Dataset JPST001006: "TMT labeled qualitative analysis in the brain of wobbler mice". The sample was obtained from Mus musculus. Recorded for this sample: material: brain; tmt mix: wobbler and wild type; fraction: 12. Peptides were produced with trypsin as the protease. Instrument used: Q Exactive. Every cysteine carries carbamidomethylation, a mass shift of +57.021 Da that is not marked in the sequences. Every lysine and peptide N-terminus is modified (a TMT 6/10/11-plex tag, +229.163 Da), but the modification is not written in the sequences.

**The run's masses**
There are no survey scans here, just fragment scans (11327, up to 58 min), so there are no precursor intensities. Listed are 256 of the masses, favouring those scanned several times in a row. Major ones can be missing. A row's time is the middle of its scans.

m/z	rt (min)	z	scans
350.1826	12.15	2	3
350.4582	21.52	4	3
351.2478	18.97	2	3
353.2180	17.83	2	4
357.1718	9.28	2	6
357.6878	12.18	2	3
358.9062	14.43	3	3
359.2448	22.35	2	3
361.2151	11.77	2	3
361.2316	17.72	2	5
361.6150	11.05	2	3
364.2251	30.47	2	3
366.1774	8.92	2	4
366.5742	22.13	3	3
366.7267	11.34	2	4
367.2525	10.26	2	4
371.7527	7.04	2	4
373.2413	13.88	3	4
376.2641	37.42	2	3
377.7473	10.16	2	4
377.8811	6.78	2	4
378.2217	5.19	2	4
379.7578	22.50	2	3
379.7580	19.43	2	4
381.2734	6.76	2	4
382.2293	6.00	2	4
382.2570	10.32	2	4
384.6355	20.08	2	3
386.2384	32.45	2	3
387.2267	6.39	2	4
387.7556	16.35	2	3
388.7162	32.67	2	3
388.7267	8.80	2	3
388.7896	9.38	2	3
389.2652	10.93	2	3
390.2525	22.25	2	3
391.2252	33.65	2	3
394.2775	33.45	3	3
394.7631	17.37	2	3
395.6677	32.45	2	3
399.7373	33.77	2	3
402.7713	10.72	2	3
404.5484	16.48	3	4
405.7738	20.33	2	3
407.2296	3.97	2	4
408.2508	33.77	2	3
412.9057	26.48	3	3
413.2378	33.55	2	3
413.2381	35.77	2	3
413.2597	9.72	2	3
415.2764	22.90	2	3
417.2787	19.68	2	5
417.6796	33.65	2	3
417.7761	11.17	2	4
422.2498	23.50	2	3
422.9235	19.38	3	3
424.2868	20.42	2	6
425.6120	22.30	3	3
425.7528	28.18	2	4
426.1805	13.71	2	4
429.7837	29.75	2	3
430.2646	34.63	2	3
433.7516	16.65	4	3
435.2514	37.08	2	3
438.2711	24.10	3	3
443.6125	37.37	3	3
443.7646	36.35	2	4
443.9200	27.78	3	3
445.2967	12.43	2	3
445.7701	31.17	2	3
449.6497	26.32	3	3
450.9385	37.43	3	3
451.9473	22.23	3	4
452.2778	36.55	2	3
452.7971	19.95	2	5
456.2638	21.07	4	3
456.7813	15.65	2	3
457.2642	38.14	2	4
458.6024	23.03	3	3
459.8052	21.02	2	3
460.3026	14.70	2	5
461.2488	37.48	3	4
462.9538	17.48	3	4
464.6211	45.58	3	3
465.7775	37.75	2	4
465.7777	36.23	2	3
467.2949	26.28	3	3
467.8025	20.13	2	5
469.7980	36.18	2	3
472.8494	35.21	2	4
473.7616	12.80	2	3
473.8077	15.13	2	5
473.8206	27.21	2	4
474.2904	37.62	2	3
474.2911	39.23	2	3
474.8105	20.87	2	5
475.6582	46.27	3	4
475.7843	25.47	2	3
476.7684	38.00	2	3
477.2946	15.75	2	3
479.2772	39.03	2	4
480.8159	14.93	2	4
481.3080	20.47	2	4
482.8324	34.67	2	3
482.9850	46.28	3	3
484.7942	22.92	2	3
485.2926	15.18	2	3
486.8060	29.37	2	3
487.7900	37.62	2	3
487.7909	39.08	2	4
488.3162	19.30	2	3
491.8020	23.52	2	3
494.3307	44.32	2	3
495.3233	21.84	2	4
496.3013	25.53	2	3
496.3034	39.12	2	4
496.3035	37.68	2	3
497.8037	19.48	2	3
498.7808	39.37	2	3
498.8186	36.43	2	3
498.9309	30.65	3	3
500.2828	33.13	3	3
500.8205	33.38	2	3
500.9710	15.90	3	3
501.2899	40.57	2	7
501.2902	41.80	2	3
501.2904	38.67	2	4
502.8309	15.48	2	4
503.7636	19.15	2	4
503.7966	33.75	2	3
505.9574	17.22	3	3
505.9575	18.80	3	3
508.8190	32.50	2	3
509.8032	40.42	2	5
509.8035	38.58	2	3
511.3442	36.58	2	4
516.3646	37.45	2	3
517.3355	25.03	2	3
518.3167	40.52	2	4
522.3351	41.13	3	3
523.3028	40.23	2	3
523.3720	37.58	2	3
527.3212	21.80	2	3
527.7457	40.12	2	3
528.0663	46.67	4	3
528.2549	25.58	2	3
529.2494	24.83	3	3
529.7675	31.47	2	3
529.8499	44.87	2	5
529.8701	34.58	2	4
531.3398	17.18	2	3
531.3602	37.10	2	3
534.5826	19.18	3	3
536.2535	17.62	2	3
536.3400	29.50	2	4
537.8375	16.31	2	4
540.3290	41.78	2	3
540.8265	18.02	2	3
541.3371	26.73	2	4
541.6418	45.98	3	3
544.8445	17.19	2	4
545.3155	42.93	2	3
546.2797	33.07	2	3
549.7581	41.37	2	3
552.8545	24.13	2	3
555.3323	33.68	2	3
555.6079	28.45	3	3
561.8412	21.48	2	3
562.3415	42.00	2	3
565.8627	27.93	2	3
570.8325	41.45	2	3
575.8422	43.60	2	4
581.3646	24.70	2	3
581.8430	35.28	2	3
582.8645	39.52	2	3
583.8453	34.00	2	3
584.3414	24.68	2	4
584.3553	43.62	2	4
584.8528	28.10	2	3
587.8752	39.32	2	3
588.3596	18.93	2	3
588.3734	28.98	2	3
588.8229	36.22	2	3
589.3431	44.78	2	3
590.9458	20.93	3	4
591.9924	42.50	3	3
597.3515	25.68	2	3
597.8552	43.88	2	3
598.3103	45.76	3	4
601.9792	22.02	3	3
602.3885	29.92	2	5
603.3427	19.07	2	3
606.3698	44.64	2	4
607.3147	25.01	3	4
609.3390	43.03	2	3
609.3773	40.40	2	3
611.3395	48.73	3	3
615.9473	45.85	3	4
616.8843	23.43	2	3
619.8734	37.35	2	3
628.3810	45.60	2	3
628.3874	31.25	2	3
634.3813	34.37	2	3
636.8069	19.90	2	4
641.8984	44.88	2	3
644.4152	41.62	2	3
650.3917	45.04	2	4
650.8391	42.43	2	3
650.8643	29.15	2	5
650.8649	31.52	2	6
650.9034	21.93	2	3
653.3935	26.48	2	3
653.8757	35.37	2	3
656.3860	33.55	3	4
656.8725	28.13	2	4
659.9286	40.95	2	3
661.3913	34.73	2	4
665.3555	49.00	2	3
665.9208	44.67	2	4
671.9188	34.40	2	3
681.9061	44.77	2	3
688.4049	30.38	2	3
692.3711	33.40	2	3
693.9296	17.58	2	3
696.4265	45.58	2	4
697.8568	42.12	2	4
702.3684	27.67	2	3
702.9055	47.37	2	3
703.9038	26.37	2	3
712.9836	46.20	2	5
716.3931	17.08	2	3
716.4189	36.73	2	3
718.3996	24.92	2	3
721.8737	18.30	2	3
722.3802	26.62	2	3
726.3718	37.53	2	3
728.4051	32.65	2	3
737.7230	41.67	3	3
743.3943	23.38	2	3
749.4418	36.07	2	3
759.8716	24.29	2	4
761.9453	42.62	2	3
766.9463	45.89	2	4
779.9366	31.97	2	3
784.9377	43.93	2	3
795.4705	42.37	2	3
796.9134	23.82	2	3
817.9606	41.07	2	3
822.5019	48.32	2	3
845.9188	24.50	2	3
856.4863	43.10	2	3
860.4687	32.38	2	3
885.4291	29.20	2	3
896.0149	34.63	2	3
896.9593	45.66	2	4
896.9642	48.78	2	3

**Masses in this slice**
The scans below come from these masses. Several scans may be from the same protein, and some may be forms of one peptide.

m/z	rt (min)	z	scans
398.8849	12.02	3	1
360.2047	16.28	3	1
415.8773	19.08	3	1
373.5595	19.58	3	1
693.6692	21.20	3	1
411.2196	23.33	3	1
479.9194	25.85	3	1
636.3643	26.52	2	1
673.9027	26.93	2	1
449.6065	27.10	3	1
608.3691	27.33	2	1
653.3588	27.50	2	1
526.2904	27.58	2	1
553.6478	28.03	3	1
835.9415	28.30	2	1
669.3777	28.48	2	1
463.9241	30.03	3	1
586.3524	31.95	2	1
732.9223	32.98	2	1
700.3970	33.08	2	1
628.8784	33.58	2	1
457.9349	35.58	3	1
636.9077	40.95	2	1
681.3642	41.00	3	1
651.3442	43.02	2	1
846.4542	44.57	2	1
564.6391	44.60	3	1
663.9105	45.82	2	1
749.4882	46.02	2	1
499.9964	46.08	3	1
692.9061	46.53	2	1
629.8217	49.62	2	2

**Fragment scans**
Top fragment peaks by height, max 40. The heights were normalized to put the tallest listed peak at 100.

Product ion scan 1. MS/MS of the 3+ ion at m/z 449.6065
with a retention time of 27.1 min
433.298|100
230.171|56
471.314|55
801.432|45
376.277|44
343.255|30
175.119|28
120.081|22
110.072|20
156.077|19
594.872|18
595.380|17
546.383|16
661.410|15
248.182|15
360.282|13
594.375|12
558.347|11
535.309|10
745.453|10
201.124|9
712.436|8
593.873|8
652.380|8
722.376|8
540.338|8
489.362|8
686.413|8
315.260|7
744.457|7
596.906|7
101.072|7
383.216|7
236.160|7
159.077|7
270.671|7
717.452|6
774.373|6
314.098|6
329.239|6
Hits: {"LQSQDLGK": "99%"}
What each peak is:
433.298|100 "y2"
230.171|56 "tag ion"
471.314|55 "b2"
801.432|45 "b5"
376.277|44 "y1"
343.255|30 "b1"
175.119|28 "n/a"
120.081|22 "n/a"
110.072|20 "n/a"
156.077|19 "n/a"
594.872|18 "n/a"
595.380|17 "n/a"
546.383|16 "y3"
661.410|15 "y4"
248.182|15 "n/a"
360.282|13 "n/a"
594.375|12 "n/a"
558.347|11 "b3"
535.309|10 "n/a"
745.453|10 "n/a"
201.124|9 "n/a"
712.436|8 "n/a"
593.873|8 "n/a"
652.380|8 "n/a"
722.376|8 "n/a"
540.338|8 "b3-H2O"
489.362|8 "n/a"
686.413|8 "n/a"
315.260|7 "a1"
744.457|7 "n/a"
596.906|7 "n/a"
101.072|7 "immonium Q"
383.216|7 "n/a"
236.160|7 "n/a"
159.077|7 "n/a"
270.671|7 "n/a"
717.452|6 "n/a"
774.373|6 "n/a"
314.098|6 "n/a"
329.239|6 "n/a"

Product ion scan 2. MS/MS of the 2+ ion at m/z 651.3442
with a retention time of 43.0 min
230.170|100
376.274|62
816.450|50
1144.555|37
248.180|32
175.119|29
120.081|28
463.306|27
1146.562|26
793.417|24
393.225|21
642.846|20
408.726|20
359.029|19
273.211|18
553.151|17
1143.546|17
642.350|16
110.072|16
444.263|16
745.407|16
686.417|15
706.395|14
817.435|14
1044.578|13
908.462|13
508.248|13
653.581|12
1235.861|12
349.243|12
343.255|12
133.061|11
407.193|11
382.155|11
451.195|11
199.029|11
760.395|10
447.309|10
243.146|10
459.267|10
Hits: unassigned

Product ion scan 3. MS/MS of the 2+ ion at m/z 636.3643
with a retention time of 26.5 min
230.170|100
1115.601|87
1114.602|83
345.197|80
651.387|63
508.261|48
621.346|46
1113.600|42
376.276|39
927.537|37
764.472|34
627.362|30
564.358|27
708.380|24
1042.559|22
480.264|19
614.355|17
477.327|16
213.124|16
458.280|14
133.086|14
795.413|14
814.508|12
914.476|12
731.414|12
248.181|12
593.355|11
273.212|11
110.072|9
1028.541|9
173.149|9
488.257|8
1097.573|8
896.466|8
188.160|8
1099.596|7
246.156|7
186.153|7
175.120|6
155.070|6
Hits: {"DYLSSTK": "99%"}
What each peak is:
230.170|100 "tag ion"
1115.601|87 "n/a"
1114.602|83 "n/a"
345.197|80 "b1"
651.387|63 "y4"
508.261|48 "b2"
621.346|46 "b3"
1113.600|42 "n/a"
376.276|39 "y1"
927.537|37 "y6"
764.472|34 "y5"
627.362|30 "p-H2O^2"
564.358|27 "y3"
708.380|24 "b4"
1042.559|22 "n/a"
480.264|19 "a2"
614.355|17 "n/a"
477.327|16 "y2"
213.124|16 "n/a"
458.280|14 "n/a"
133.086|14 "n/a"
795.413|14 "b5"
814.508|12 "n/a"
914.476|12 "n/a"
731.414|12 "n/a"
248.181|12 "n/a"
593.355|11 "a3"
273.212|11 "n/a"
110.072|9 "n/a"
1028.541|9 "n/a"
173.149|9 "n/a"
488.257|8 "n/a"
1097.573|8 "n/a"
896.466|8 "b6"
188.160|8 "n/a"
1099.596|7 "n/a"
246.156|7 "n/a"
186.153|7 "n/a"
175.120|6 "n/a"
155.070|6 "n/a"

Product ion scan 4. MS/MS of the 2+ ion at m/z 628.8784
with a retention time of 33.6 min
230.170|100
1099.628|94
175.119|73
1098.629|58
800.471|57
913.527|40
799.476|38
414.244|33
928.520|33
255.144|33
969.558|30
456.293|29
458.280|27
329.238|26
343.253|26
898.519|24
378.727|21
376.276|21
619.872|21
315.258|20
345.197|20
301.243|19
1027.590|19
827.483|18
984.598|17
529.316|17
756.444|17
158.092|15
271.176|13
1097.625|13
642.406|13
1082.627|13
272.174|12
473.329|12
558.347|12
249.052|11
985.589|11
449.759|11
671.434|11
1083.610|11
Hits: {"VEALNAAALR": "99%"}
What each peak is:
230.170|100 "tag ion"
1099.628|94 "n/a"
175.119|73 "y1"
1098.629|58 "n/a"
800.471|57 "n/a"
913.527|40 "n/a"
799.476|38 "y8"
414.244|33 "n/a"
928.520|33 "y9"
255.144|33 "n/a"
969.558|30 "b8"
456.293|29 "n/a"
458.280|27 "b2"
329.238|26 "b1"
343.253|26 "n/a"
898.519|24 "b7"
378.727|21 "n/a"
376.276|21 "n/a"
619.872|21 "p-H2O^2"
315.258|20 "n/a"
345.197|20 "n/a"
301.243|19 "a1"
1027.590|19 "n/a"
827.483|18 "b6"
984.598|17 "n/a"
529.316|17 "b3"
756.444|17 "b5"
158.092|15 "y1-NH3"
271.176|13 "y2-NH3"
1097.625|13 "n/a"
642.406|13 "b4"
1082.627|13 "n/a"
272.174|12 "n/a"
473.329|12 "n/a"
558.347|12 "n/a"
249.052|11 "n/a"
985.589|11 "n/a"
449.759|11 "n/a"
671.434|11 "n/a"
1083.610|11 "n/a"

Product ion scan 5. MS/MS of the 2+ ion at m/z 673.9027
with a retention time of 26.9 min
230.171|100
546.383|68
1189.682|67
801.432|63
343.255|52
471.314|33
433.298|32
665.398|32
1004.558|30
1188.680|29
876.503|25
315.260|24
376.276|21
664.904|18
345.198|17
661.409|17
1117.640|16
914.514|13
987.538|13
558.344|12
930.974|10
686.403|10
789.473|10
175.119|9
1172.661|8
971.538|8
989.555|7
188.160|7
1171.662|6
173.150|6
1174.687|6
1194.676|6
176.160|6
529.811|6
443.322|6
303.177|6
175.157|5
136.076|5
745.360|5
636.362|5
Same neutral mass as scan 1, in a different charge state and at about the same time. The peaks in common include that scan's b1, b2, b3, b5, y1, y2, y3 and y4.
Hits: {"LQSQDLGK": "99%"}
What each peak is:
230.171|100 "tag ion"
546.383|68 "y3"
1189.682|67 "n/a"
801.432|63 "b5"
343.255|52 "b1"
471.314|33 "b2"
433.298|32 "y2"
665.398|32 "p-NH3^2"
1004.558|30 "y7"
1188.680|29 "n/a"
876.503|25 "y6"
315.260|24 "a1"
376.276|21 "y1"
664.904|18 "p-H2O^2"
345.198|17 "n/a"
661.409|17 "y4"
1117.640|16 "n/a"
914.514|13 "b6"
987.538|13 "y7-NH3"
558.344|12 "b3"
930.974|10 "n/a"
686.403|10 "b4"
789.473|10 "y5"
175.119|9 "n/a"
1172.661|8 "n/a"
971.538|8 "b7"
989.555|7 "n/a"
188.160|7 "n/a"
1171.662|6 "n/a"
173.150|6 "n/a"
1174.687|6 "n/a"
1194.676|6 "n/a"
176.160|6 "n/a"
529.811|6 "n/a"
443.322|6 "a2"
303.177|6 "n/a"
175.157|5 "n/a"
136.076|5 "n/a"
745.360|5 "n/a"
636.362|5 "n/a"

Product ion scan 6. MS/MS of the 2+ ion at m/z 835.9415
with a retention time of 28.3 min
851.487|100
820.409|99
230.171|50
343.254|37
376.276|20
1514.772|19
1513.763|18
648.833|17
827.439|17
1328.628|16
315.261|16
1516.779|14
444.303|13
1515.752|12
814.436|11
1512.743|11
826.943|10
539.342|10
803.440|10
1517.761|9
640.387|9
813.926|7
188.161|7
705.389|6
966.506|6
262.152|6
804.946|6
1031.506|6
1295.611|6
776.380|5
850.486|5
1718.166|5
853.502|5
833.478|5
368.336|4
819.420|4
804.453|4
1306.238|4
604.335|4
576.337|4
Hits: {"ITCTDPNTYK": "99%"}
What each peak is:
851.487|100 "y5"
820.409|99 "b5"
230.171|50 "tag ion"
343.254|37 "b1"
376.276|20 "y1"
1514.772|19 "n/a"
1513.763|18 "n/a"
648.833|17 "n/a"
827.439|17 "p-NH3^2"
1328.628|16 "y9"
315.261|16 "a1"
1516.779|14 "n/a"
444.303|13 "b2"
1515.752|12 "n/a"
814.436|11 "n/a"
1512.743|11 "n/a"
826.943|10 "p-H2O^2"
539.342|10 "y2"
803.440|10 "n/a"
1517.761|9 "n/a"
640.387|9 "y3"
813.926|7 "n/a"
188.161|7 "n/a"
705.389|6 "b4"
966.506|6 "y6"
262.152|6 "n/a"
804.946|6 "n/a"
1031.506|6 "b7"
1295.611|6 "b9"
776.380|5 "n/a"
850.486|5 "n/a"
1718.166|5 "n/a"
853.502|5 "n/a"
833.478|5 "y5-H2O"
368.336|4 "n/a"
819.420|4 "n/a"
804.453|4 "n/a"
1306.238|4 "n/a"
604.335|4 "b3"
576.337|4 "a3"

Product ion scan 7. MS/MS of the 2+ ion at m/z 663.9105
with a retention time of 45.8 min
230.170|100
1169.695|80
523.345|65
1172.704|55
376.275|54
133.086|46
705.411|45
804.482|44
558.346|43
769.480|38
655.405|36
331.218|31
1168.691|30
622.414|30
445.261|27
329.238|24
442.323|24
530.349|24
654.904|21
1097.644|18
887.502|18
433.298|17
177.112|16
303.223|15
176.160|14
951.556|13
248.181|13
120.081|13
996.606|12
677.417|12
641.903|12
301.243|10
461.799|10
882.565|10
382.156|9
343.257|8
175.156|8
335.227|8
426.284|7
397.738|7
Hits: {"TNLFVFK": "95%", "TNIFVFK": "5%"}
Mass alone cannot separate the I and L versions.
What each peak is, taking the likeliest candidate:
230.170|100 "tag ion"
1169.695|80 "n/a"
523.345|65 "y2"
1172.704|55 "n/a"
376.275|54 "y1"
133.086|46 "n/a"
705.411|45 "b4"
804.482|44 "b5"
558.346|43 "b3"
769.480|38 "y4"
655.405|36 "p-NH3^2"
331.218|31 "b1"
1168.691|30 "n/a"
622.414|30 "y3"
445.261|27 "b2"
329.238|24 "n/a"
442.323|24 "n/a"
530.349|24 "a3"
654.904|21 "p-H2O^2"
1097.644|18 "n/a"
887.502|18 "n/a"
433.298|17 "n/a"
177.112|16 "n/a"
303.223|15 "a1"
176.160|14 "n/a"
951.556|13 "b6"
248.181|13 "n/a"
120.081|13 "immonium F"
996.606|12 "y6"
677.417|12 "a4"
641.903|12 "n/a"
301.243|10 "n/a"
461.799|10 "n/a"
882.565|10 "y5"
382.156|9 "n/a"
343.257|8 "n/a"
175.156|8 "n/a"
335.227|8 "n/a"
426.284|7 "n/a"
397.738|7 "n/a"

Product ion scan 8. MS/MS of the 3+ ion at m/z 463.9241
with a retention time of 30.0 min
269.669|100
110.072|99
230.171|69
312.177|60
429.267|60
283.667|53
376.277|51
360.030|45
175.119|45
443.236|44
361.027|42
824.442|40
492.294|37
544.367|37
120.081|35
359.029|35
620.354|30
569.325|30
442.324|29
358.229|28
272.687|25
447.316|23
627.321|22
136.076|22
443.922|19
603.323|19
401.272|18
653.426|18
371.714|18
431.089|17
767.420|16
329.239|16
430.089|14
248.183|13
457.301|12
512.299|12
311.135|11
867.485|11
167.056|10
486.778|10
Hits: {"QAHGFQGFLR": "99%"}
What each peak is:
269.669|100 "n/a"
110.072|99 "immonium H"
230.171|69 "tag ion"
312.177|60 "b4^2"
429.267|60 "b2"
283.667|53 "b3^2"
376.277|51 "n/a"
360.030|45 "n/a"
175.119|45 "y1"
443.236|44 "n/a"
361.027|42 "n/a"
824.442|40 "y7"
492.294|37 "y4"
544.367|37 "n/a"
120.081|35 "immonium F"
359.029|35 "n/a"
620.354|30 "y5"
569.325|30 "n/a"
442.324|29 "n/a"
358.229|28 "b1"
272.687|25 "n/a"
447.316|23 "n/a"
627.321|22 "n/a"
136.076|22 "n/a"
443.922|19 "n/a"
603.323|19 "y5-NH3"
401.272|18 "a2"
653.426|18 "n/a"
371.714|18 "n/a"
431.089|17 "n/a"
767.420|16 "y6"
329.239|16 "n/a"
430.089|14 "n/a"
248.183|13 "n/a"
457.301|12 "n/a"
512.299|12 "n/a"
311.135|11 "n/a"
867.485|11 "n/a"
167.056|10 "n/a"
486.778|10 "n/a"

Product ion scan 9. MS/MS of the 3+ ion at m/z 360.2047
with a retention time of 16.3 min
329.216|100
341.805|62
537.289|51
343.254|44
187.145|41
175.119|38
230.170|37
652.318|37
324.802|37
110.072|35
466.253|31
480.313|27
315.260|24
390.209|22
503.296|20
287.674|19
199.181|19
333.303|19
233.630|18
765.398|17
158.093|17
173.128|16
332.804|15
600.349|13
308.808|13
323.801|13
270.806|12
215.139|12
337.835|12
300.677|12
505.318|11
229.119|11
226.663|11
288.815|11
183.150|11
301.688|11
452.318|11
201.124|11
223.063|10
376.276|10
Hits: not identified

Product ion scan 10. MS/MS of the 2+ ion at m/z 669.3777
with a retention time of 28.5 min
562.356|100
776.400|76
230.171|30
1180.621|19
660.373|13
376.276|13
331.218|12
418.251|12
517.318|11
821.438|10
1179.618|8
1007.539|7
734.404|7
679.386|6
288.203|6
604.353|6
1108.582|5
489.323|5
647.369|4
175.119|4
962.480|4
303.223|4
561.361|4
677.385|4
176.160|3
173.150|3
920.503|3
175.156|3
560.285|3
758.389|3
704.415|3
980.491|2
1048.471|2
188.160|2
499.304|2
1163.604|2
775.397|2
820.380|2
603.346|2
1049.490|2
Hits: {"TVSGSDWK": "50%", "TVSGDSWK": "20%", "none of these": "30%"}
These differ by one swap of neighbours.
What each peak is, taking the likeliest candidate:
562.356|100 "y2"
776.400|76 "b6"
230.171|30 "tag ion"
1180.621|19 "n/a"
660.373|13 "p-H2O^2"
376.276|13 "y1"
331.218|12 "b1"
418.251|12 "n/a"
517.318|11 "b3"
821.438|10 "y5"
1179.618|8 "n/a"
1007.539|7 "y7"
734.404|7 "n/a"
679.386|6 "n/a"
288.203|6 "n/a"
604.353|6 "n/a"
1108.582|5 "n/a"
489.323|5 "a3"
647.369|4 "n/a"
175.119|4 "n/a"
962.480|4 "b7"
303.223|4 "a1"
561.361|4 "n/a"
677.385|4 "y3"
176.160|3 "n/a"
173.150|3 "n/a"
920.503|3 "n/a"
175.156|3 "n/a"
560.285|3 "n/a"
758.389|3 "b6-H2O"
704.415|3 "n/a"
980.491|2 "n/a"
1048.471|2 "n/a"
188.160|2 "n/a"
499.304|2 "b3-H2O"
1163.604|2 "n/a"
775.397|2 "n/a"
820.380|2 "n/a"
603.346|2 "n/a"
1049.490|2 "n/a"

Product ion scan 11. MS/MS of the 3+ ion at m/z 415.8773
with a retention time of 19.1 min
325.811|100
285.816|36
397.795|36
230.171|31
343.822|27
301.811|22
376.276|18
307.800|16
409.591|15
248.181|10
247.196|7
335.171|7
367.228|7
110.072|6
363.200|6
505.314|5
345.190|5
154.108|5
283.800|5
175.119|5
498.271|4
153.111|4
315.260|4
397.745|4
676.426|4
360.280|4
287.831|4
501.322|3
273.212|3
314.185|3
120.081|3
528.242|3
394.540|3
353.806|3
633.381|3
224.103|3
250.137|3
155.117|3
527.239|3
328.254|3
Hits: unknown

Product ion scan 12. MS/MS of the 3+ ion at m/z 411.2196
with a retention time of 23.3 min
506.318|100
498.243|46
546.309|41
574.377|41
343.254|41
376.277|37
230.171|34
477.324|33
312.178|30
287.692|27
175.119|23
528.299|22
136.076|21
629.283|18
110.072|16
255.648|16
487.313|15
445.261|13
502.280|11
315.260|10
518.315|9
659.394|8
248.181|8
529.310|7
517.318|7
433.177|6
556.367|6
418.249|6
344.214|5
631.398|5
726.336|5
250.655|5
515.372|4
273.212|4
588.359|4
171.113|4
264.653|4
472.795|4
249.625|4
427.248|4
Hits: {"IYPMGEHR": "99%"}
What each peak is:
506.318|100 "b2"
498.243|46 "y4"
546.309|41 "n/a"
574.377|41 "n/a"
343.254|41 "b1"
376.277|37 "n/a"
230.171|34 "tag ion"
477.324|33 "n/a"
312.178|30 "y2"
287.692|27 "n/a"
175.119|23 "y1"
528.299|22 "n/a"
136.076|21 "immonium Y"
629.283|18 "y5"
110.072|16 "immonium H"
255.648|16 "n/a"
487.313|15 "n/a"
445.261|13 "n/a"
502.280|11 "n/a"
315.260|10 "a1"
518.315|9 "n/a"
659.394|8 "n/a"
248.181|8 "n/a"
529.310|7 "n/a"
517.318|7 "n/a"
433.177|6 "n/a"
556.367|6 "n/a"
418.249|6 "n/a"
344.214|5 "n/a"
631.398|5 "n/a"
726.336|5 "y6"
250.655|5 "n/a"
515.372|4 "n/a"
273.212|4 "n/a"
588.359|4 "n/a"
171.113|4 "n/a"
264.653|4 "n/a"
472.795|4 "n/a"
249.625|4 "y4^2"
427.248|4 "n/a"

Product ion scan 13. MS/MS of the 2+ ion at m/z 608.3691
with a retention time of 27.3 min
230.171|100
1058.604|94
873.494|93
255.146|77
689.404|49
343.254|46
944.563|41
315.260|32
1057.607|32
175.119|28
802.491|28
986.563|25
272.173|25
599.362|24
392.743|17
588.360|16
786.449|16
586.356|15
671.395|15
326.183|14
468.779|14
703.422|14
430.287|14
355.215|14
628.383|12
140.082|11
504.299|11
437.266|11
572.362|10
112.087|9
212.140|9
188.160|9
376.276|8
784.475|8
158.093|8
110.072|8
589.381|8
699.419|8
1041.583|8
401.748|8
Hits: {"LSSATIAAPR": "99%"}
What each peak is:
230.171|100 "tag ion"
1058.604|94 "n/a"
873.494|93 "y9"
255.146|77 "y2-NH3"
689.404|49 "b5"
343.254|46 "b1"
944.563|41 "b8"
315.260|32 "a1"
1057.607|32 "n/a"
175.119|28 "y1"
802.491|28 "b6"
986.563|25 "n/a"
272.173|25 "y2"
599.362|24 "p-H2O^2"
392.743|17 "n/a"
588.360|16 "b4"
786.449|16 "y8"
586.356|15 "n/a"
671.395|15 "b5-H2O"
326.183|14 "y3-NH3"
468.779|14 "n/a"
703.422|14 "n/a"
430.287|14 "b2"
355.215|14 "n/a"
628.383|12 "y6"
140.082|11 "n/a"
504.299|11 "n/a"
437.266|11 "n/a"
572.362|10 "n/a"
112.087|9 "immonium R-NH3"
212.140|9 "n/a"
188.160|9 "n/a"
376.276|8 "n/a"
784.475|8 "b6-H2O"
158.093|8 "y1-NH3"
110.072|8 "n/a"
589.381|8 "n/a"
699.419|8 "y7"
1041.583|8 "n/a"
401.748|8 "n/a"

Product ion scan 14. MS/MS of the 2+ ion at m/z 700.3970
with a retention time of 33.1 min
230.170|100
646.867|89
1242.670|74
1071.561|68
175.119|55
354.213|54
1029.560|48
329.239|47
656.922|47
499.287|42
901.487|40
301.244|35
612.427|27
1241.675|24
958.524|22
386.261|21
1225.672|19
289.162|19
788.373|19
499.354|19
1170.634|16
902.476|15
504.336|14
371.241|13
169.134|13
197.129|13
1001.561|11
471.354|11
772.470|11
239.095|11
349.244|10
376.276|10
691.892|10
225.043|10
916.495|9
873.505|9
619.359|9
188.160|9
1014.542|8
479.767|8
Hits: {"VGLICEGAPVR": "99%"}
What each peak is:
230.170|100 "tag ion"
646.867|89 "n/a"
1242.670|74 "n/a"
1071.561|68 "y10"
175.119|55 "y1"
354.213|54 "y3-NH3"
1029.560|48 "b8"
329.239|47 "b1"
656.922|47 "n/a"
499.287|42 "n/a"
901.487|40 "n/a"
301.244|35 "a1"
612.427|27 "b4"
1241.675|24 "n/a"
958.524|22 "b7"
386.261|21 "b2"
1225.672|19 "b10"
289.162|19 "n/a"
788.373|19 "y7"
499.354|19 "n/a"
1170.634|16 "n/a"
902.476|15 "n/a"
504.336|14 "n/a"
371.241|13 "y3"
169.134|13 "internal-PV-CO"
197.129|13 "internal-PV"
1001.561|11 "a8"
471.354|11 "a3"
772.470|11 "n/a"
239.095|11 "n/a"
349.244|10 "n/a"
376.276|10 "n/a"
691.892|10 "p-NH3^2"
225.043|10 "n/a"
916.495|9 "n/a"
873.505|9 "n/a"
619.359|9 "n/a"
188.160|9 "n/a"
1014.542|8 "y9"
479.767|8 "n/a"

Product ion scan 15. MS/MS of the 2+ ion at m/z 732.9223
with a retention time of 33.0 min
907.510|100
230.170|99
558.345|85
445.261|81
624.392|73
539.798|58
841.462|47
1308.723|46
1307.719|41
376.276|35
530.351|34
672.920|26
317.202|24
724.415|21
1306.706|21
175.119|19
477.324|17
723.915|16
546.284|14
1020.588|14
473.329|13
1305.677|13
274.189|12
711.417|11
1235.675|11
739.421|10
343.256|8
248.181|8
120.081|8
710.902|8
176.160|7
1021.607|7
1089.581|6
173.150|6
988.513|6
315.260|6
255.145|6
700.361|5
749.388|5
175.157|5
Hits: {"SQLPADFTK": "99%"}
What each peak is:
907.510|100 "y6"
230.170|99 "tag ion"
558.345|85 "b3"
445.261|81 "b2"
624.392|73 "y3"
539.798|58 "n/a"
841.462|47 "b6"
1308.723|46 "n/a"
1307.719|41 "n/a"
376.276|35 "y1"
530.351|34 "a3"
672.920|26 "n/a"
317.202|24 "b1"
724.415|21 "p-NH3^2"
1306.706|21 "n/a"
175.119|19 "n/a"
477.324|17 "y2"
723.915|16 "p-H2O^2"
546.284|14 "n/a"
1020.588|14 "y7"
473.329|13 "n/a"
1305.677|13 "n/a"
274.189|12 "n/a"
711.417|11 "n/a"
1235.675|11 "n/a"
739.421|10 "y4"
343.256|8 "n/a"
248.181|8 "n/a"
120.081|8 "immonium F"
710.902|8 "n/a"
176.160|7 "n/a"
1021.607|7 "n/a"
1089.581|6 "b8"
173.150|6 "n/a"
988.513|6 "n/a"
315.260|6 "n/a"
255.145|6 "n/a"
700.361|5 "n/a"
749.388|5 "n/a"
175.157|5 "n/a"

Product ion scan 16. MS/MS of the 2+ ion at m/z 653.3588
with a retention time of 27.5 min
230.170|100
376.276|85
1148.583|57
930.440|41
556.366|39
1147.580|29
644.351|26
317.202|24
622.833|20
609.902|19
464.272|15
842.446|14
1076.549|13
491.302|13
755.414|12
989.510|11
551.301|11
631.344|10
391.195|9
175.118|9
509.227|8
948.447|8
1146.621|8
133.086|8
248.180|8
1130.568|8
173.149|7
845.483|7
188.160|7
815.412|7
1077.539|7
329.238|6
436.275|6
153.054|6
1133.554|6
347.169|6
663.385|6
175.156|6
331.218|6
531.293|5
Hits: {"SFSTYDK": "98%"}
What each peak is:
230.170|100 "tag ion"
376.276|85 "y1"
1148.583|57 "n/a"
930.440|41 "b6"
556.366|39 "n/a"
1147.580|29 "n/a"
644.351|26 "p-H2O^2"
317.202|24 "b1"
622.833|20 "n/a"
609.902|19 "n/a"
464.272|15 "b2"
842.446|14 "y5"
1076.549|13 "n/a"
491.302|13 "y2"
755.414|12 "y4"
989.510|11 "y6"
551.301|11 "b3"
631.344|10 "n/a"
391.195|9 "n/a"
175.118|9 "n/a"
509.227|8 "n/a"
948.447|8 "n/a"
1146.621|8 "n/a"
133.086|8 "n/a"
248.180|8 "n/a"
1130.568|8 "n/a"
173.149|7 "n/a"
845.483|7 "n/a"
188.160|7 "n/a"
815.412|7 "b5"
1077.539|7 "n/a"
329.238|6 "n/a"
436.275|6 "a2"
153.054|6 "n/a"
1133.554|6 "n/a"
347.169|6 "n/a"
663.385|6 "n/a"
175.156|6 "n/a"
331.218|6 "n/a"
531.293|5 "n/a"

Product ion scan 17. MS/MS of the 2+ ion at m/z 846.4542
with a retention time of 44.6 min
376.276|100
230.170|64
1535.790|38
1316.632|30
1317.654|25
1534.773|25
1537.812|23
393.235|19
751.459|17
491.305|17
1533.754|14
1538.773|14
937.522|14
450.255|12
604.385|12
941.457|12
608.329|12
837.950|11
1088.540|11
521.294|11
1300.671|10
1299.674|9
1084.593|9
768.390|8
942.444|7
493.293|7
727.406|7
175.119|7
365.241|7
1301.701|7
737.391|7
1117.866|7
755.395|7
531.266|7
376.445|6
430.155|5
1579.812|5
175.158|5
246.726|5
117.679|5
Hits: {"YGASFGEFIDK": "99%"}
What each peak is:
376.276|100 "y1"
230.170|64 "tag ion"
1535.790|38 "n/a"
1316.632|30 "b10"
1317.654|25 "n/a"
1534.773|25 "n/a"
1537.812|23 "n/a"
393.235|19 "b1"
751.459|17 "y4"
491.305|17 "y2"
1533.754|14 "n/a"
1538.773|14 "n/a"
937.522|14 "y6"
450.255|12 "b2"
604.385|12 "y3"
941.457|12 "b7"
608.329|12 "b4"
837.950|11 "p-NH3^2"
1088.540|11 "b8"
521.294|11 "b3"
1300.671|10 "y10 isotope"
1299.674|9 "y10"
1084.593|9 "y7"
768.390|8 "n/a"
942.444|7 "n/a"
493.293|7 "a3"
727.406|7 "n/a"
175.119|7 "n/a"
365.241|7 "a1"
1301.701|7 "n/a"
737.391|7 "b5-H2O"
1117.866|7 "n/a"
755.395|7 "b5"
531.266|7 "n/a"
376.445|6 "n/a"
430.155|5 "n/a"
1579.812|5 "n/a"
175.158|5 "n/a"
246.726|5 "n/a"
117.679|5 "n/a"

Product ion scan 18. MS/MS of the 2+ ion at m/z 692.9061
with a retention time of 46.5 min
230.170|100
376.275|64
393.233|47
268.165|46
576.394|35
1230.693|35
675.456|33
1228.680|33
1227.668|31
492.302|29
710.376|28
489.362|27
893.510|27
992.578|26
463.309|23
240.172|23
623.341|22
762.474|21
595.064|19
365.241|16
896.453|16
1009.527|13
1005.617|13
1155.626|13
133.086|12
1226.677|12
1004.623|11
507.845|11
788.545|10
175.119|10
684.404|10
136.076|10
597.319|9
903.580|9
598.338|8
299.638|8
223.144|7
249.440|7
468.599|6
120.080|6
Hits: {"YVMSWIK": "99%"}
What each peak is:
230.170|100 "tag ion"
376.275|64 "y1"
393.233|47 "b1"
268.165|46 "n/a"
576.394|35 "n/a"
1230.693|35 "n/a"
675.456|33 "n/a"
1228.680|33 "n/a"
1227.668|31 "n/a"
492.302|29 "b2"
710.376|28 "b4"
489.362|27 "y2"
893.510|27 "y5"
992.578|26 "y6"
463.309|23 "n/a"
240.172|23 "n/a"
623.341|22 "b3"
762.474|21 "y4"
595.064|19 "n/a"
365.241|16 "a1"
896.453|16 "b5"
1009.527|13 "b6"
1005.617|13 "n/a"
1155.626|13 "n/a"
133.086|12 "n/a"
1226.677|12 "n/a"
1004.623|11 "n/a"
507.845|11 "n/a"
788.545|10 "n/a"
175.119|10 "n/a"
684.404|10 "n/a"
136.076|10 "immonium Y"
597.319|9 "n/a"
903.580|9 "n/a"
598.338|8 "n/a"
299.638|8 "n/a"
223.144|7 "n/a"
249.440|7 "n/a"
468.599|6 "n/a"
120.080|6 "n/a"

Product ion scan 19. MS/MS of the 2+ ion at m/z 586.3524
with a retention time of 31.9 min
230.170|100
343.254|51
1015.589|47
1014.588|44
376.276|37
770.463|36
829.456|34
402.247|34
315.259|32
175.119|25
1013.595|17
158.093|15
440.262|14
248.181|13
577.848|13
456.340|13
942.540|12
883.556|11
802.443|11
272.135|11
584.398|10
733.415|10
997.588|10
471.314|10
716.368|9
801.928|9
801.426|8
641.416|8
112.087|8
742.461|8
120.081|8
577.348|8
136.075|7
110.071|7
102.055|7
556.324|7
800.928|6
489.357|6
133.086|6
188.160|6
Hits: {"ILQGELGGR": "99%"}
What each peak is:
230.170|100 "tag ion"
343.254|51 "b1"
1015.589|47 "n/a"
1014.588|44 "n/a"
376.276|37 "n/a"
770.463|36 "b5"
829.456|34 "y8"
402.247|34 "y4"
315.259|32 "a1"
175.119|25 "y1"
1013.595|17 "n/a"
158.093|15 "y1-NH3"
440.262|14 "n/a"
248.181|13 "n/a"
577.848|13 "p-NH3^2"
456.340|13 "b2"
942.540|12 "n/a"
883.556|11 "b6"
802.443|11 "n/a"
272.135|11 "y3-NH3"
584.398|10 "b3"
733.415|10 "n/a"
997.588|10 "b8"
471.314|10 "n/a"
716.368|9 "y7"
801.928|9 "n/a"
801.426|8 "n/a"
641.416|8 "b4"
112.087|8 "immonium R-NH3"
742.461|8 "n/a"
120.081|8 "n/a"
577.348|8 "p-H2O^2"
136.075|7 "n/a"
110.071|7 "n/a"
102.055|7 "immonium E"
556.324|7 "n/a"
800.928|6 "n/a"
489.357|6 "n/a"
133.086|6 "n/a"
188.160|6 "n/a"

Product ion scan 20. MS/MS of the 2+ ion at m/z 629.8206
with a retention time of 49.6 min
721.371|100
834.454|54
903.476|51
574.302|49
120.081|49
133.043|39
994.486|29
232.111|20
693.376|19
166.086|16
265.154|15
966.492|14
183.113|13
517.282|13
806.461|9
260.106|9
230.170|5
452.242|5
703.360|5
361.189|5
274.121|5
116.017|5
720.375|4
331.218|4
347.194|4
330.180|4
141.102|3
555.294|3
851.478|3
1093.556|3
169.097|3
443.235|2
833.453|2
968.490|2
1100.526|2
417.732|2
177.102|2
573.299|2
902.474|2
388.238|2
Hits: not identified

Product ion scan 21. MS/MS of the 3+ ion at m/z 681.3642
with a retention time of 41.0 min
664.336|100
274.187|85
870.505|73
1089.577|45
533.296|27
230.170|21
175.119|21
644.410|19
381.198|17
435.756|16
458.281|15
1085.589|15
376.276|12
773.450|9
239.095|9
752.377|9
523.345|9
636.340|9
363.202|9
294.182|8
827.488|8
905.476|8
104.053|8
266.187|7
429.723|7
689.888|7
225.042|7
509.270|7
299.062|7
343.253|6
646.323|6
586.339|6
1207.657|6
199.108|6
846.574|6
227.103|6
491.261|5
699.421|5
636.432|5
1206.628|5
Hits: {"AMTMPPVSQPEGSIVLR": "90%"}
What each peak is:
664.336|100 "b4"
274.187|85 "n/a"
870.505|73 "y8"
1089.577|45 "n/a"
533.296|27 "b3"
230.170|21 "tag ion"
175.119|21 "y1"
644.410|19 "y6"
381.198|17 "n/a"
435.756|16 "y8^2"
458.281|15 "n/a"
1085.589|15 "y10"
376.276|12 "n/a"
773.450|9 "y7"
239.095|9 "n/a"
752.377|9 "n/a"
523.345|9 "n/a"
636.340|9 "a4"
363.202|9 "n/a"
294.182|8 "internal-PPV"
827.488|8 "n/a"
905.476|8 "n/a"
104.053|8 "immonium M"
266.187|7 "n/a"
429.723|7 "n/a"
689.888|7 "y13^2"
225.042|7 "n/a"
509.270|7 "internal-PPVSQ"
299.062|7 "n/a"
343.253|6 "n/a"
646.323|6 "b4-H2O"
586.339|6 "n/a"
1207.657|6 "n/a"
199.108|6 "internal-PE-CO"
846.574|6 "n/a"
227.103|6 "internal-PE"
491.261|5 "n/a"
699.421|5 "n/a"
636.432|5 "n/a"
1206.628|5 "n/a"
Likely interfering peptide: LDQLQFDVR (2+), giving 274.187 [y2], 458.281 [b2], 586.339 [b3], 699.421 [b4], 827.488 [b5], 1089.577 [b7]

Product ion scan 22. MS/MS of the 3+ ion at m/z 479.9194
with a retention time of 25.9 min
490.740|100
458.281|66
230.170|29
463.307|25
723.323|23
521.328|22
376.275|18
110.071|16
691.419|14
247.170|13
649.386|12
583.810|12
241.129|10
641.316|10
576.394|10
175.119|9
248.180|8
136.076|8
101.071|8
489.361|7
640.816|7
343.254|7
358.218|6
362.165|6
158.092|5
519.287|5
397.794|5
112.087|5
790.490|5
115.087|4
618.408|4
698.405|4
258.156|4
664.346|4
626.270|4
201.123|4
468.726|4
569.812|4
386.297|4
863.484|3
Hits: {"LDTRPFCSGR": "99%"}
What each peak is:
490.740|100 "y8^2"
458.281|66 "b2"
230.170|29 "tag ion"
463.307|25 "n/a"
723.323|23 "y6"
521.328|22 "n/a"
376.275|18 "n/a"
110.071|16 "n/a"
691.419|14 "n/a"
247.170|13 "n/a"
649.386|12 "n/a"
583.810|12 "n/a"
241.129|10 "n/a"
641.316|10 "n/a"
576.394|10 "n/a"
175.119|9 "y1"
248.180|8 "n/a"
136.076|8 "n/a"
101.071|8 "n/a"
489.361|7 "n/a"
640.816|7 "n/a"
343.254|7 "b1"
358.218|6 "b4^2"
362.165|6 "y6^2"
158.092|5 "y1-NH3"
519.287|5 "n/a"
397.794|5 "n/a"
112.087|5 "immonium R-NH3"
790.490|5 "n/a"
115.087|4 "n/a"
618.408|4 "n/a"
698.405|4 "b4-NH3"
258.156|4 "internal-TR"
664.346|4 "n/a"
626.270|4 "y5"
201.123|4 "n/a"
468.726|4 "n/a"
569.812|4 "n/a"
386.297|4 "n/a"
863.484|3 "n/a"

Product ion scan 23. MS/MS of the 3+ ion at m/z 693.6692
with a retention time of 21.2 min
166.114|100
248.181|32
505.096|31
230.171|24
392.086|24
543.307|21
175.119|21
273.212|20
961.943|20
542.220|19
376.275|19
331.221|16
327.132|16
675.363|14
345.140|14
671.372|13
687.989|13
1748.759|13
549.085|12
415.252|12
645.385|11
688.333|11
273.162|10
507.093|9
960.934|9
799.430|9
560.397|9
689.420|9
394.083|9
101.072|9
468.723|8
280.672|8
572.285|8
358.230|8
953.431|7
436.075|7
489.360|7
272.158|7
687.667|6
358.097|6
Hits: {"GAGQQQSQEMMEVDRR": "99%"}
What each peak is:
166.114|100 "y2^2"
248.181|32 "n/a"
505.096|31 "n/a"
230.171|24 "tag ion"
392.086|24 "n/a"
543.307|21 "b4"
175.119|21 "y1"
273.212|20 "n/a"
961.943|20 "n/a"
542.220|19 "n/a"
376.275|19 "n/a"
331.221|16 "y2"
327.132|16 "internal-SQE-H2O"
675.363|14 "n/a"
345.140|14 "internal-SQE"
671.372|13 "b5"
687.989|13 "p-NH3^3"
1748.759|13 "b14"
549.085|12 "n/a"
415.252|12 "b3"
645.385|11 "n/a"
688.333|11 "n/a"
273.162|10 "y4^2"
507.093|9 "n/a"
960.934|9 "n/a"
799.430|9 "b6"
560.397|9 "n/a"
689.420|9 "n/a"
394.083|9 "n/a"
101.072|9 "immonium Q"
468.723|8 "y7^2"
280.672|8 "n/a"
572.285|8 "n/a"
358.230|8 "b2"
953.431|7 "n/a"
436.075|7 "n/a"
489.360|7 "n/a"
272.158|7 "n/a"
687.667|6 "p-H2O^3"
358.097|6 "n/a"

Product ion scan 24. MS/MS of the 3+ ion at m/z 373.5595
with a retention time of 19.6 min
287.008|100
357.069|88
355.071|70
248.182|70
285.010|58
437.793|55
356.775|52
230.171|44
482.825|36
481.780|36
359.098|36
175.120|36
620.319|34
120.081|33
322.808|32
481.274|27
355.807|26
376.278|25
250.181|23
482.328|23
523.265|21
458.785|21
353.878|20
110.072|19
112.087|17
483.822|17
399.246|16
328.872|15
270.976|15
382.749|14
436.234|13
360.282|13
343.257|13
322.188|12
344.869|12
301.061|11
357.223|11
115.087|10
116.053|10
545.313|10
Hits: {"LRPSNFR": "99%"}
What each peak is:
287.008|100 "n/a"
357.069|88 "n/a"
355.071|70 "n/a"
248.182|70 "n/a"
285.010|58 "n/a"
437.793|55 "n/a"
356.775|52 "n/a"
230.171|44 "tag ion"
482.825|36 "n/a"
481.780|36 "n/a"
359.098|36 "n/a"
175.120|36 "y1"
620.319|34 "y5"
120.081|33 "immonium F"
322.808|32 "n/a"
481.274|27 "n/a"
355.807|26 "n/a"
376.278|25 "n/a"
250.181|23 "b2^2"
482.328|23 "b2-NH3"
523.265|21 "y4"
458.785|21 "n/a"
353.878|20 "n/a"
110.072|19 "n/a"
112.087|17 "immonium R-NH3"
483.822|17 "n/a"
399.246|16 "b5^2"
328.872|15 "n/a"
270.976|15 "n/a"
382.749|14 "n/a"
436.234|13 "y3"
360.282|13 "n/a"
343.257|13 "b1"
322.188|12 "y2"
344.869|12 "n/a"
301.061|11 "n/a"
357.223|11 "n/a"
115.087|10 "n/a"
116.053|10 "n/a"
545.313|10 "n/a"

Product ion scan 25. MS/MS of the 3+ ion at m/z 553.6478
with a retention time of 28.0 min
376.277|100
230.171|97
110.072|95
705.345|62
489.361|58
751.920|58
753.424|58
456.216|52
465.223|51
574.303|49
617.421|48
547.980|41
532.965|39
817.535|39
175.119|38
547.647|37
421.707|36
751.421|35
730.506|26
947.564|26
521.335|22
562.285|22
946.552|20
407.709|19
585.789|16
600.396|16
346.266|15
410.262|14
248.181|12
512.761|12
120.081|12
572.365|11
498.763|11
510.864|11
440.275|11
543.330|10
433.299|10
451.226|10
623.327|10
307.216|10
Hits: {"SQEMHSLQLK": "99%"}
What each peak is:
376.277|100 "y1"
230.171|97 "tag ion"
110.072|95 "immonium H"
705.345|62 "b4"
489.361|58 "y2"
751.920|58 "n/a"
753.424|58 "n/a"
456.216|52 "b6-H2O^2"
465.223|51 "b6^2"
574.303|49 "b3"
617.421|48 "y3"
547.980|41 "p-NH3^3"
532.965|39 "n/a"
817.535|39 "y5"
175.119|38 "n/a"
547.647|37 "p-H2O^3"
421.707|36 "b5^2"
751.421|35 "n/a"
730.506|26 "y4"
947.564|26 "n/a"
521.335|22 "n/a"
562.285|22 "n/a"
946.552|20 "n/a"
407.709|19 "n/a"
585.789|16 "b8^2"
600.396|16 "y3-NH3"
346.266|15 "n/a"
410.262|14 "n/a"
248.181|12 "n/a"
512.761|12 "b7-H2O^2"
120.081|12 "n/a"
572.365|11 "n/a"
498.763|11 "n/a"
510.864|11 "n/a"
440.275|11 "n/a"
543.330|10 "y7^2"
433.299|10 "n/a"
451.226|10 "n/a"
623.327|10 "n/a"
307.216|10 "n/a"

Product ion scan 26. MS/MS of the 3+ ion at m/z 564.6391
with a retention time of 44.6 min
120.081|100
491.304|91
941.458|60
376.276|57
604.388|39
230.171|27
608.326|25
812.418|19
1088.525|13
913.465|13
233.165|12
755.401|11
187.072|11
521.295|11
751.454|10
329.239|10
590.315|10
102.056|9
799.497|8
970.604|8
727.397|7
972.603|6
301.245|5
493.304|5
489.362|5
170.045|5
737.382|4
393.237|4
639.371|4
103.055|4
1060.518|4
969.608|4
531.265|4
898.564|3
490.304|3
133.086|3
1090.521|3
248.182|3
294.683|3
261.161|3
Same neutral mass as scan 17, in a different charge state and at about the same time. The peaks in common include that scan's b4, b5, b7, b8, y1, y2, y3 and y4.
Hits: {"YGASFGEFIDK": "99%"}
What each peak is:
120.081|100 "immonium F"
491.304|91 "y2"
941.458|60 "b7"
376.276|57 "y1"
604.388|39 "y3"
230.171|27 "tag ion"
608.326|25 "b4"
812.418|19 "b6"
1088.525|13 "b8"
913.465|13 "a7"
233.165|12 "internal-FI-CO"
755.401|11 "b5"
187.072|11 "internal-GE"
521.295|11 "b3"
751.454|10 "y4"
329.239|10 "n/a"
590.315|10 "b4-H2O"
102.056|9 "immonium E"
799.497|8 "n/a"
970.604|8 "n/a"
727.397|7 "a5"
972.603|6 "n/a"
301.245|5 "n/a"
493.304|5 "a3"
489.362|5 "n/a"
170.045|5 "n/a"
737.382|4 "b5-H2O"
393.237|4 "b1"
639.371|4 "n/a"
103.055|4 "n/a"
1060.518|4 "n/a"
969.608|4 "n/a"
531.265|4 "n/a"
898.564|3 "n/a"
490.304|3 "n/a"
133.086|3 "n/a"
1090.521|3 "n/a"
248.182|3 "n/a"
294.683|3 "n/a"
261.161|3 "internal-FI"

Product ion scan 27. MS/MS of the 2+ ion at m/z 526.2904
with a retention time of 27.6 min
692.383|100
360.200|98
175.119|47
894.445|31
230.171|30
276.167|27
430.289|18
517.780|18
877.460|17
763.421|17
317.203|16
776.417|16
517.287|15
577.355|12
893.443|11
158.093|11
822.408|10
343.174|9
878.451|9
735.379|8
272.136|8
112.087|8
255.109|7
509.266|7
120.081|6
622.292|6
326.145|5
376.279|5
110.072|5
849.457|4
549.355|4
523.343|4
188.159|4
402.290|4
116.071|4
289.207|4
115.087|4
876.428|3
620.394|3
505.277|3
Hits: {"SLFDANR": "99%"}
What each peak is:
692.383|100 "b4"
360.200|98 "y3"
175.119|47 "y1"
894.445|31 "n/a"
230.171|30 "tag ion"
276.167|27 "n/a"
430.289|18 "b2"
517.780|18 "p-NH3^2"
877.460|17 "b6"
763.421|17 "b5"
317.203|16 "b1"
776.417|16 "n/a"
517.287|15 "p-H2O^2"
577.355|12 "b3"
893.443|11 "n/a"
158.093|11 "y1-NH3"
822.408|10 "n/a"
343.174|9 "y3-NH3"
878.451|9 "n/a"
735.379|8 "y6"
272.136|8 "y2-NH3"
112.087|8 "immonium R-NH3"
255.109|7 "n/a"
509.266|7 "n/a"
120.081|6 "immonium F"
622.292|6 "y5"
326.145|5 "n/a"
376.279|5 "n/a"
110.072|5 "n/a"
849.457|4 "n/a"
549.355|4 "n/a"
523.343|4 "n/a"
188.159|4 "n/a"
402.290|4 "a2"
116.071|4 "n/a"
289.207|4 "a1"
115.087|4 "n/a"
876.428|3 "n/a"
620.394|3 "n/a"
505.277|3 "n/a"

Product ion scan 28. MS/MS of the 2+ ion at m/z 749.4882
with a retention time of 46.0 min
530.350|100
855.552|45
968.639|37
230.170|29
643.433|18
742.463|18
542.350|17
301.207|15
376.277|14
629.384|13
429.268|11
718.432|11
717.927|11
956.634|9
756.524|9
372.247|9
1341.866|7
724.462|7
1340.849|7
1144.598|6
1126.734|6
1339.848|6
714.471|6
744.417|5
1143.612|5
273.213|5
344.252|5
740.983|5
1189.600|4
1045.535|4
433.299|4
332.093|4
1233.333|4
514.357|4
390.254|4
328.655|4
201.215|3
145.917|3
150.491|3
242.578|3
Hits: {"AAGISLLIPGK": "99%"}
What each peak is:
530.350|100 "y3"
855.552|45 "b7"
968.639|37 "b8"
230.170|29 "tag ion"
643.433|18 "y4"
742.463|18 "b6"
542.350|17 "b4"
301.207|15 "b1"
376.277|14 "y1"
629.384|13 "b5"
429.268|11 "b3"
718.432|11 "n/a"
717.927|11 "n/a"
956.634|9 "y7"
756.524|9 "y5"
372.247|9 "b2"
1341.866|7 "n/a"
724.462|7 "b6-H2O"
1340.849|7 "n/a"
1144.598|6 "n/a"
1126.734|6 "y9"
1339.848|6 "n/a"
714.471|6 "a6"
744.417|5 "n/a"
1143.612|5 "n/a"
273.213|5 "a1"
344.252|5 "a2"
740.983|5 "p-NH3^2"
1189.600|4 "n/a"
1045.535|4 "n/a"
433.299|4 "y2"
332.093|4 "n/a"
1233.333|4 "n/a"
514.357|4 "a4"
390.254|4 "n/a"
328.655|4 "n/a"
201.215|3 "n/a"
145.917|3 "n/a"
150.491|3 "n/a"
242.578|3 "n/a"

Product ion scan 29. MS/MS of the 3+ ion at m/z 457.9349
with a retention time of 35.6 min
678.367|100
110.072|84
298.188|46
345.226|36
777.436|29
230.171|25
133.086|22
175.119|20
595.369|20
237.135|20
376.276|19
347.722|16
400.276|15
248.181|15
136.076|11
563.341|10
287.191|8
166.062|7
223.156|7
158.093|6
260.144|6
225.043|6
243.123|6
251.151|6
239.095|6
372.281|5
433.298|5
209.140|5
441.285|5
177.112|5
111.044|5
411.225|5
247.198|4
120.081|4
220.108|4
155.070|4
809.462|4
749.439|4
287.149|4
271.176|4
Hits: {"GIYDVHIGLR": "99%"}
What each peak is:
678.367|100 "b4"
110.072|84 "immonium H"
298.188|46 "y5^2"
345.226|36 "y3"
777.436|29 "b5"
230.171|25 "tag ion"
133.086|22 "n/a"
175.119|20 "y1"
595.369|20 "y5"
237.135|20 "internal-VH"
376.276|19 "n/a"
347.722|16 "y6^2"
400.276|15 "b2"
248.181|15 "n/a"
136.076|11 "immonium Y"
563.341|10 "b3"
287.191|8 "b1"
166.062|7 "n/a"
223.156|7 "internal-HI-CO"
158.093|6 "y1-NH3"
260.144|6 "n/a"
225.043|6 "n/a"
243.123|6 "n/a"
251.151|6 "internal-HI"
239.095|6 "n/a"
372.281|5 "a2"
433.298|5 "n/a"
209.140|5 "internal-VH-CO"
441.285|5 "y4-NH3"
177.112|5 "n/a"
111.044|5 "n/a"
411.225|5 "n/a"
247.198|4 "n/a"
120.081|4 "n/a"
220.108|4 "n/a"
155.070|4 "n/a"
809.462|4 "y7"
749.439|4 "a5"
287.149|4 "n/a"
271.176|4 "y2-NH3"

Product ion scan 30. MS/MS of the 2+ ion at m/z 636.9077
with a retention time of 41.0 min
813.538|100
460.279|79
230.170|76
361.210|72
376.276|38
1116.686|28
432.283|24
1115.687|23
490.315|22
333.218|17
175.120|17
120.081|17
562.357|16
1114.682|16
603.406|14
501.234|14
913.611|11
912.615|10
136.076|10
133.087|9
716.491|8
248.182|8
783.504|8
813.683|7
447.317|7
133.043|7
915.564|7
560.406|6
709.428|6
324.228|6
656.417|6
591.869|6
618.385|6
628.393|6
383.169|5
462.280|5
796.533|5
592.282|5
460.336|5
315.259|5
Hits: {"MVPLLNK": "99%"}
What each peak is:
813.538|100 "y5"
460.279|79 "b2"
230.170|76 "tag ion"
361.210|72 "b1"
376.276|38 "y1"
1116.686|28 "n/a"
432.283|24 "a2"
1115.687|23 "n/a"
490.315|22 "y2"
333.218|17 "a1"
175.120|17 "n/a"
120.081|17 "n/a"
562.357|16 "n/a"
1114.682|16 "n/a"
603.406|14 "y3"
501.234|14 "n/a"
913.611|11 "y6 isotope"
912.615|10 "y6"
136.076|10 "n/a"
133.087|9 "n/a"
716.491|8 "y4"
248.182|8 "n/a"
783.504|8 "b5"
813.683|7 "n/a"
447.317|7 "n/a"
133.043|7 "n/a"
915.564|7 "n/a"
560.406|6 "n/a"
709.428|6 "n/a"
324.228|6 "internal-PLL"
656.417|6 "n/a"
591.869|6 "n/a"
618.385|6 "n/a"
628.393|6 "p-NH3^2"
383.169|5 "n/a"
462.280|5 "n/a"
796.533|5 "n/a"
592.282|5 "n/a"
460.336|5 "n/a"
315.259|5 "n/a"

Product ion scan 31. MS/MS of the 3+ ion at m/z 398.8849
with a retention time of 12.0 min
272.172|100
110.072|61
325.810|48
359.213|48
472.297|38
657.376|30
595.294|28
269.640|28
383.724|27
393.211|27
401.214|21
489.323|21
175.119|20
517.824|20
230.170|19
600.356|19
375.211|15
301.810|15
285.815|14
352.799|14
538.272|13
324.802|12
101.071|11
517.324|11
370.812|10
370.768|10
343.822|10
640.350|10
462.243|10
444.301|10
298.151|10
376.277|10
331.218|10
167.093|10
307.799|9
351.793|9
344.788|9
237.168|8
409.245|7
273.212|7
Hits: {"EIQGHEPR": "99%"}
What each peak is:
272.172|100 "y2"
110.072|61 "immonium H"
325.810|48 "n/a"
359.213|48 "b1"
472.297|38 "b2"
657.376|30 "b4"
595.294|28 "y5"
269.640|28 "y4^2"
383.724|27 "n/a"
393.211|27 "p-NH3^3"
401.214|21 "y3"
489.323|21 "n/a"
175.119|20 "y1"
517.824|20 "n/a"
230.170|19 "tag ion"
600.356|19 "b3"
375.211|15 "n/a"
301.810|15 "n/a"
285.815|14 "n/a"
352.799|14 "n/a"
538.272|13 "y4"
324.802|12 "n/a"
101.071|11 "immonium Q"
517.324|11 "n/a"
370.812|10 "n/a"
370.768|10 "n/a"
343.822|10 "n/a"
640.350|10 "b4-NH3"
462.243|10 "b6^2"
444.301|10 "a2"
298.151|10 "y5^2"
376.277|10 "n/a"
331.218|10 "a1"
167.093|10 "n/a"
307.799|9 "n/a"
351.793|9 "n/a"
344.788|9 "n/a"
237.168|8 "n/a"
409.245|7 "n/a"
273.212|7 "n/a"

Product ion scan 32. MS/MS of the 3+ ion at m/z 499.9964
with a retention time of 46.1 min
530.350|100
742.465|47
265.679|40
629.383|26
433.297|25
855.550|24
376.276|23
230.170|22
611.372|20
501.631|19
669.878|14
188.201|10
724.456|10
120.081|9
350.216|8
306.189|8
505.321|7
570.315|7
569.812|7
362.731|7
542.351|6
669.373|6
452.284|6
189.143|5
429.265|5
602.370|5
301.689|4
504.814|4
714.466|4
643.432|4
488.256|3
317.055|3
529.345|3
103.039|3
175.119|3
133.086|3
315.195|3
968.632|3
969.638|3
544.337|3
The same neutral mass as scan 28, at another charge and at about the same time. The peaks in common include scan 28's b5, b6, b7, b8, y1, y2, y3 and y4.
Hits: {"AAGISLLIPGK": "99%"}
What each peak is:
530.350|100 "y3"
742.465|47 "b6"
265.679|40 "y3^2"
629.383|26 "b5"
433.297|25 "y2"
855.550|24 "b7"
376.276|23 "y1"
230.170|22 "tag ion"
611.372|20 "b5-H2O"
501.631|19 "n/a"
669.878|14 "n/a"
188.201|10 "n/a"
724.456|10 "b6-H2O"
120.081|9 "n/a"
350.216|8 "n/a"
306.189|8 "n/a"
505.321|7 "n/a"
570.315|7 "n/a"
569.812|7 "n/a"
362.731|7 "n/a"
542.351|6 "b4"
669.373|6 "n/a"
452.284|6 "n/a"
189.143|5 "n/a"
429.265|5 "b3"
602.370|5 "n/a"
301.689|4 "n/a"
504.814|4 "n/a"
714.466|4 "n/a"
643.432|4 "y4"
488.256|3 "n/a"
317.055|3 "n/a"
529.345|3 "n/a"
103.039|3 "n/a"
175.119|3 "n/a"
133.086|3 "n/a"
315.195|3 "n/a"
968.632|3 "b8"
969.638|3 "b8 isotope"
544.337|3 "n/a"

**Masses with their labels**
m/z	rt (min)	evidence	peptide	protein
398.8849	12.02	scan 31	EIQGHEPR	Sptbn2
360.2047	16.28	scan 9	no label	-
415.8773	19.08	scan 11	no label	-
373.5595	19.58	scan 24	LRPSNFR	Tnc
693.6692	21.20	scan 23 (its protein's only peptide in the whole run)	GAGQQQSQEMMEVDRR	Ppp1r7 (rests on one peptide)
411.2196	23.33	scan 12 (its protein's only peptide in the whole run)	IYPMGEHR	Chgb (rests on one peptide)
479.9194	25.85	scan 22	LDTRPFCSGR	Tnc
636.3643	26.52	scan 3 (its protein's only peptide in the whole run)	DYLSSTK	Rtn3 (rests on one peptide)
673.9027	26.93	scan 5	LQSQDLGK	Sptbn2
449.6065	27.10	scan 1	LQSQDLGK	Sptbn2
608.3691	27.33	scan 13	LSSATIAAPR	Ncan
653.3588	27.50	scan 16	SFSTYDK	Tnc
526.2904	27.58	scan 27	SLFDANR	Sptbn2
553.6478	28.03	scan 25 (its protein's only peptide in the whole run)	SQEMHSLQLK	Trappc8 (rests on one peptide)
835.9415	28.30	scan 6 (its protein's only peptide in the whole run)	ITCTDPNTYK	Acan (rests on one peptide)
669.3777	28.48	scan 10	TVSGSDWK (uncertain)	-
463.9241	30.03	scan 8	QAHGFQGFLR	Sptbn2
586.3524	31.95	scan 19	ILQGELGGR	Sptbn4
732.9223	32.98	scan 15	SQLPADFTK	a variant or close relative of Rapgef2
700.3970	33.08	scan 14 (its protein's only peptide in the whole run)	VGLICEGAPVR	Amt (rests on one peptide)
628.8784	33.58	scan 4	VEALNAAALR	Sptbn4
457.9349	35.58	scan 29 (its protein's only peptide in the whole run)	GIYDVHIGLR	Clcn6 (rests on one peptide)
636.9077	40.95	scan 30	MVPLLNK	Jup
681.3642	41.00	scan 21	AMTMPPVSQPEGSIVLR	Sptbn2
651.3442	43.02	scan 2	no label	-
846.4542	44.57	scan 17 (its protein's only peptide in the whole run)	YGASFGEFIDK	Atp5pb (rests on one peptide)
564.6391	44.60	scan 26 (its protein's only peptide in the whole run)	YGASFGEFIDK	Atp5pb (rests on one peptide)
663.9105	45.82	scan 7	TNLFVFK	Rapgef2
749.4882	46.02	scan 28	AAGISLLIPGK	a variant or close relative of Rap1gap
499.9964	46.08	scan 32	AAGISLLIPGK	a variant or close relative of Rap1gap
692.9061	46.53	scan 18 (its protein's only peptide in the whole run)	YVMSWIK	Metap2 (rests on one peptide)
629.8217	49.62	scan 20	no label	-

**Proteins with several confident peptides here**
- Scans 1, 5, 8, 21, 27 and 31: 5 peptides of Spectrin beta chain (Sptbn2, Q68FG2). These scans cover residues 554-561, 1170-1179, 1378-1384, 1536-1543 and 2352-2368 of its 2388 residues.
- Scans 4 and 19: 2 peptides of Spectrin beta chain (Sptbn4, Q8VIE5). These scans cover residues 592-601 and 699-707 of its 2561 residues.
- Scans 7 and 15: 2 peptides of Rap guanine nucleotide exchange factor 2 (Rapgef2, Q8CHG7) or of its close relatives.
- Scans 16, 22 and 24: 3 peptides of Tenascin (Tnc, Q80YX1). These scans cover residues 155-164, 2030-2036 and 2095-2101 of its 2110 residues.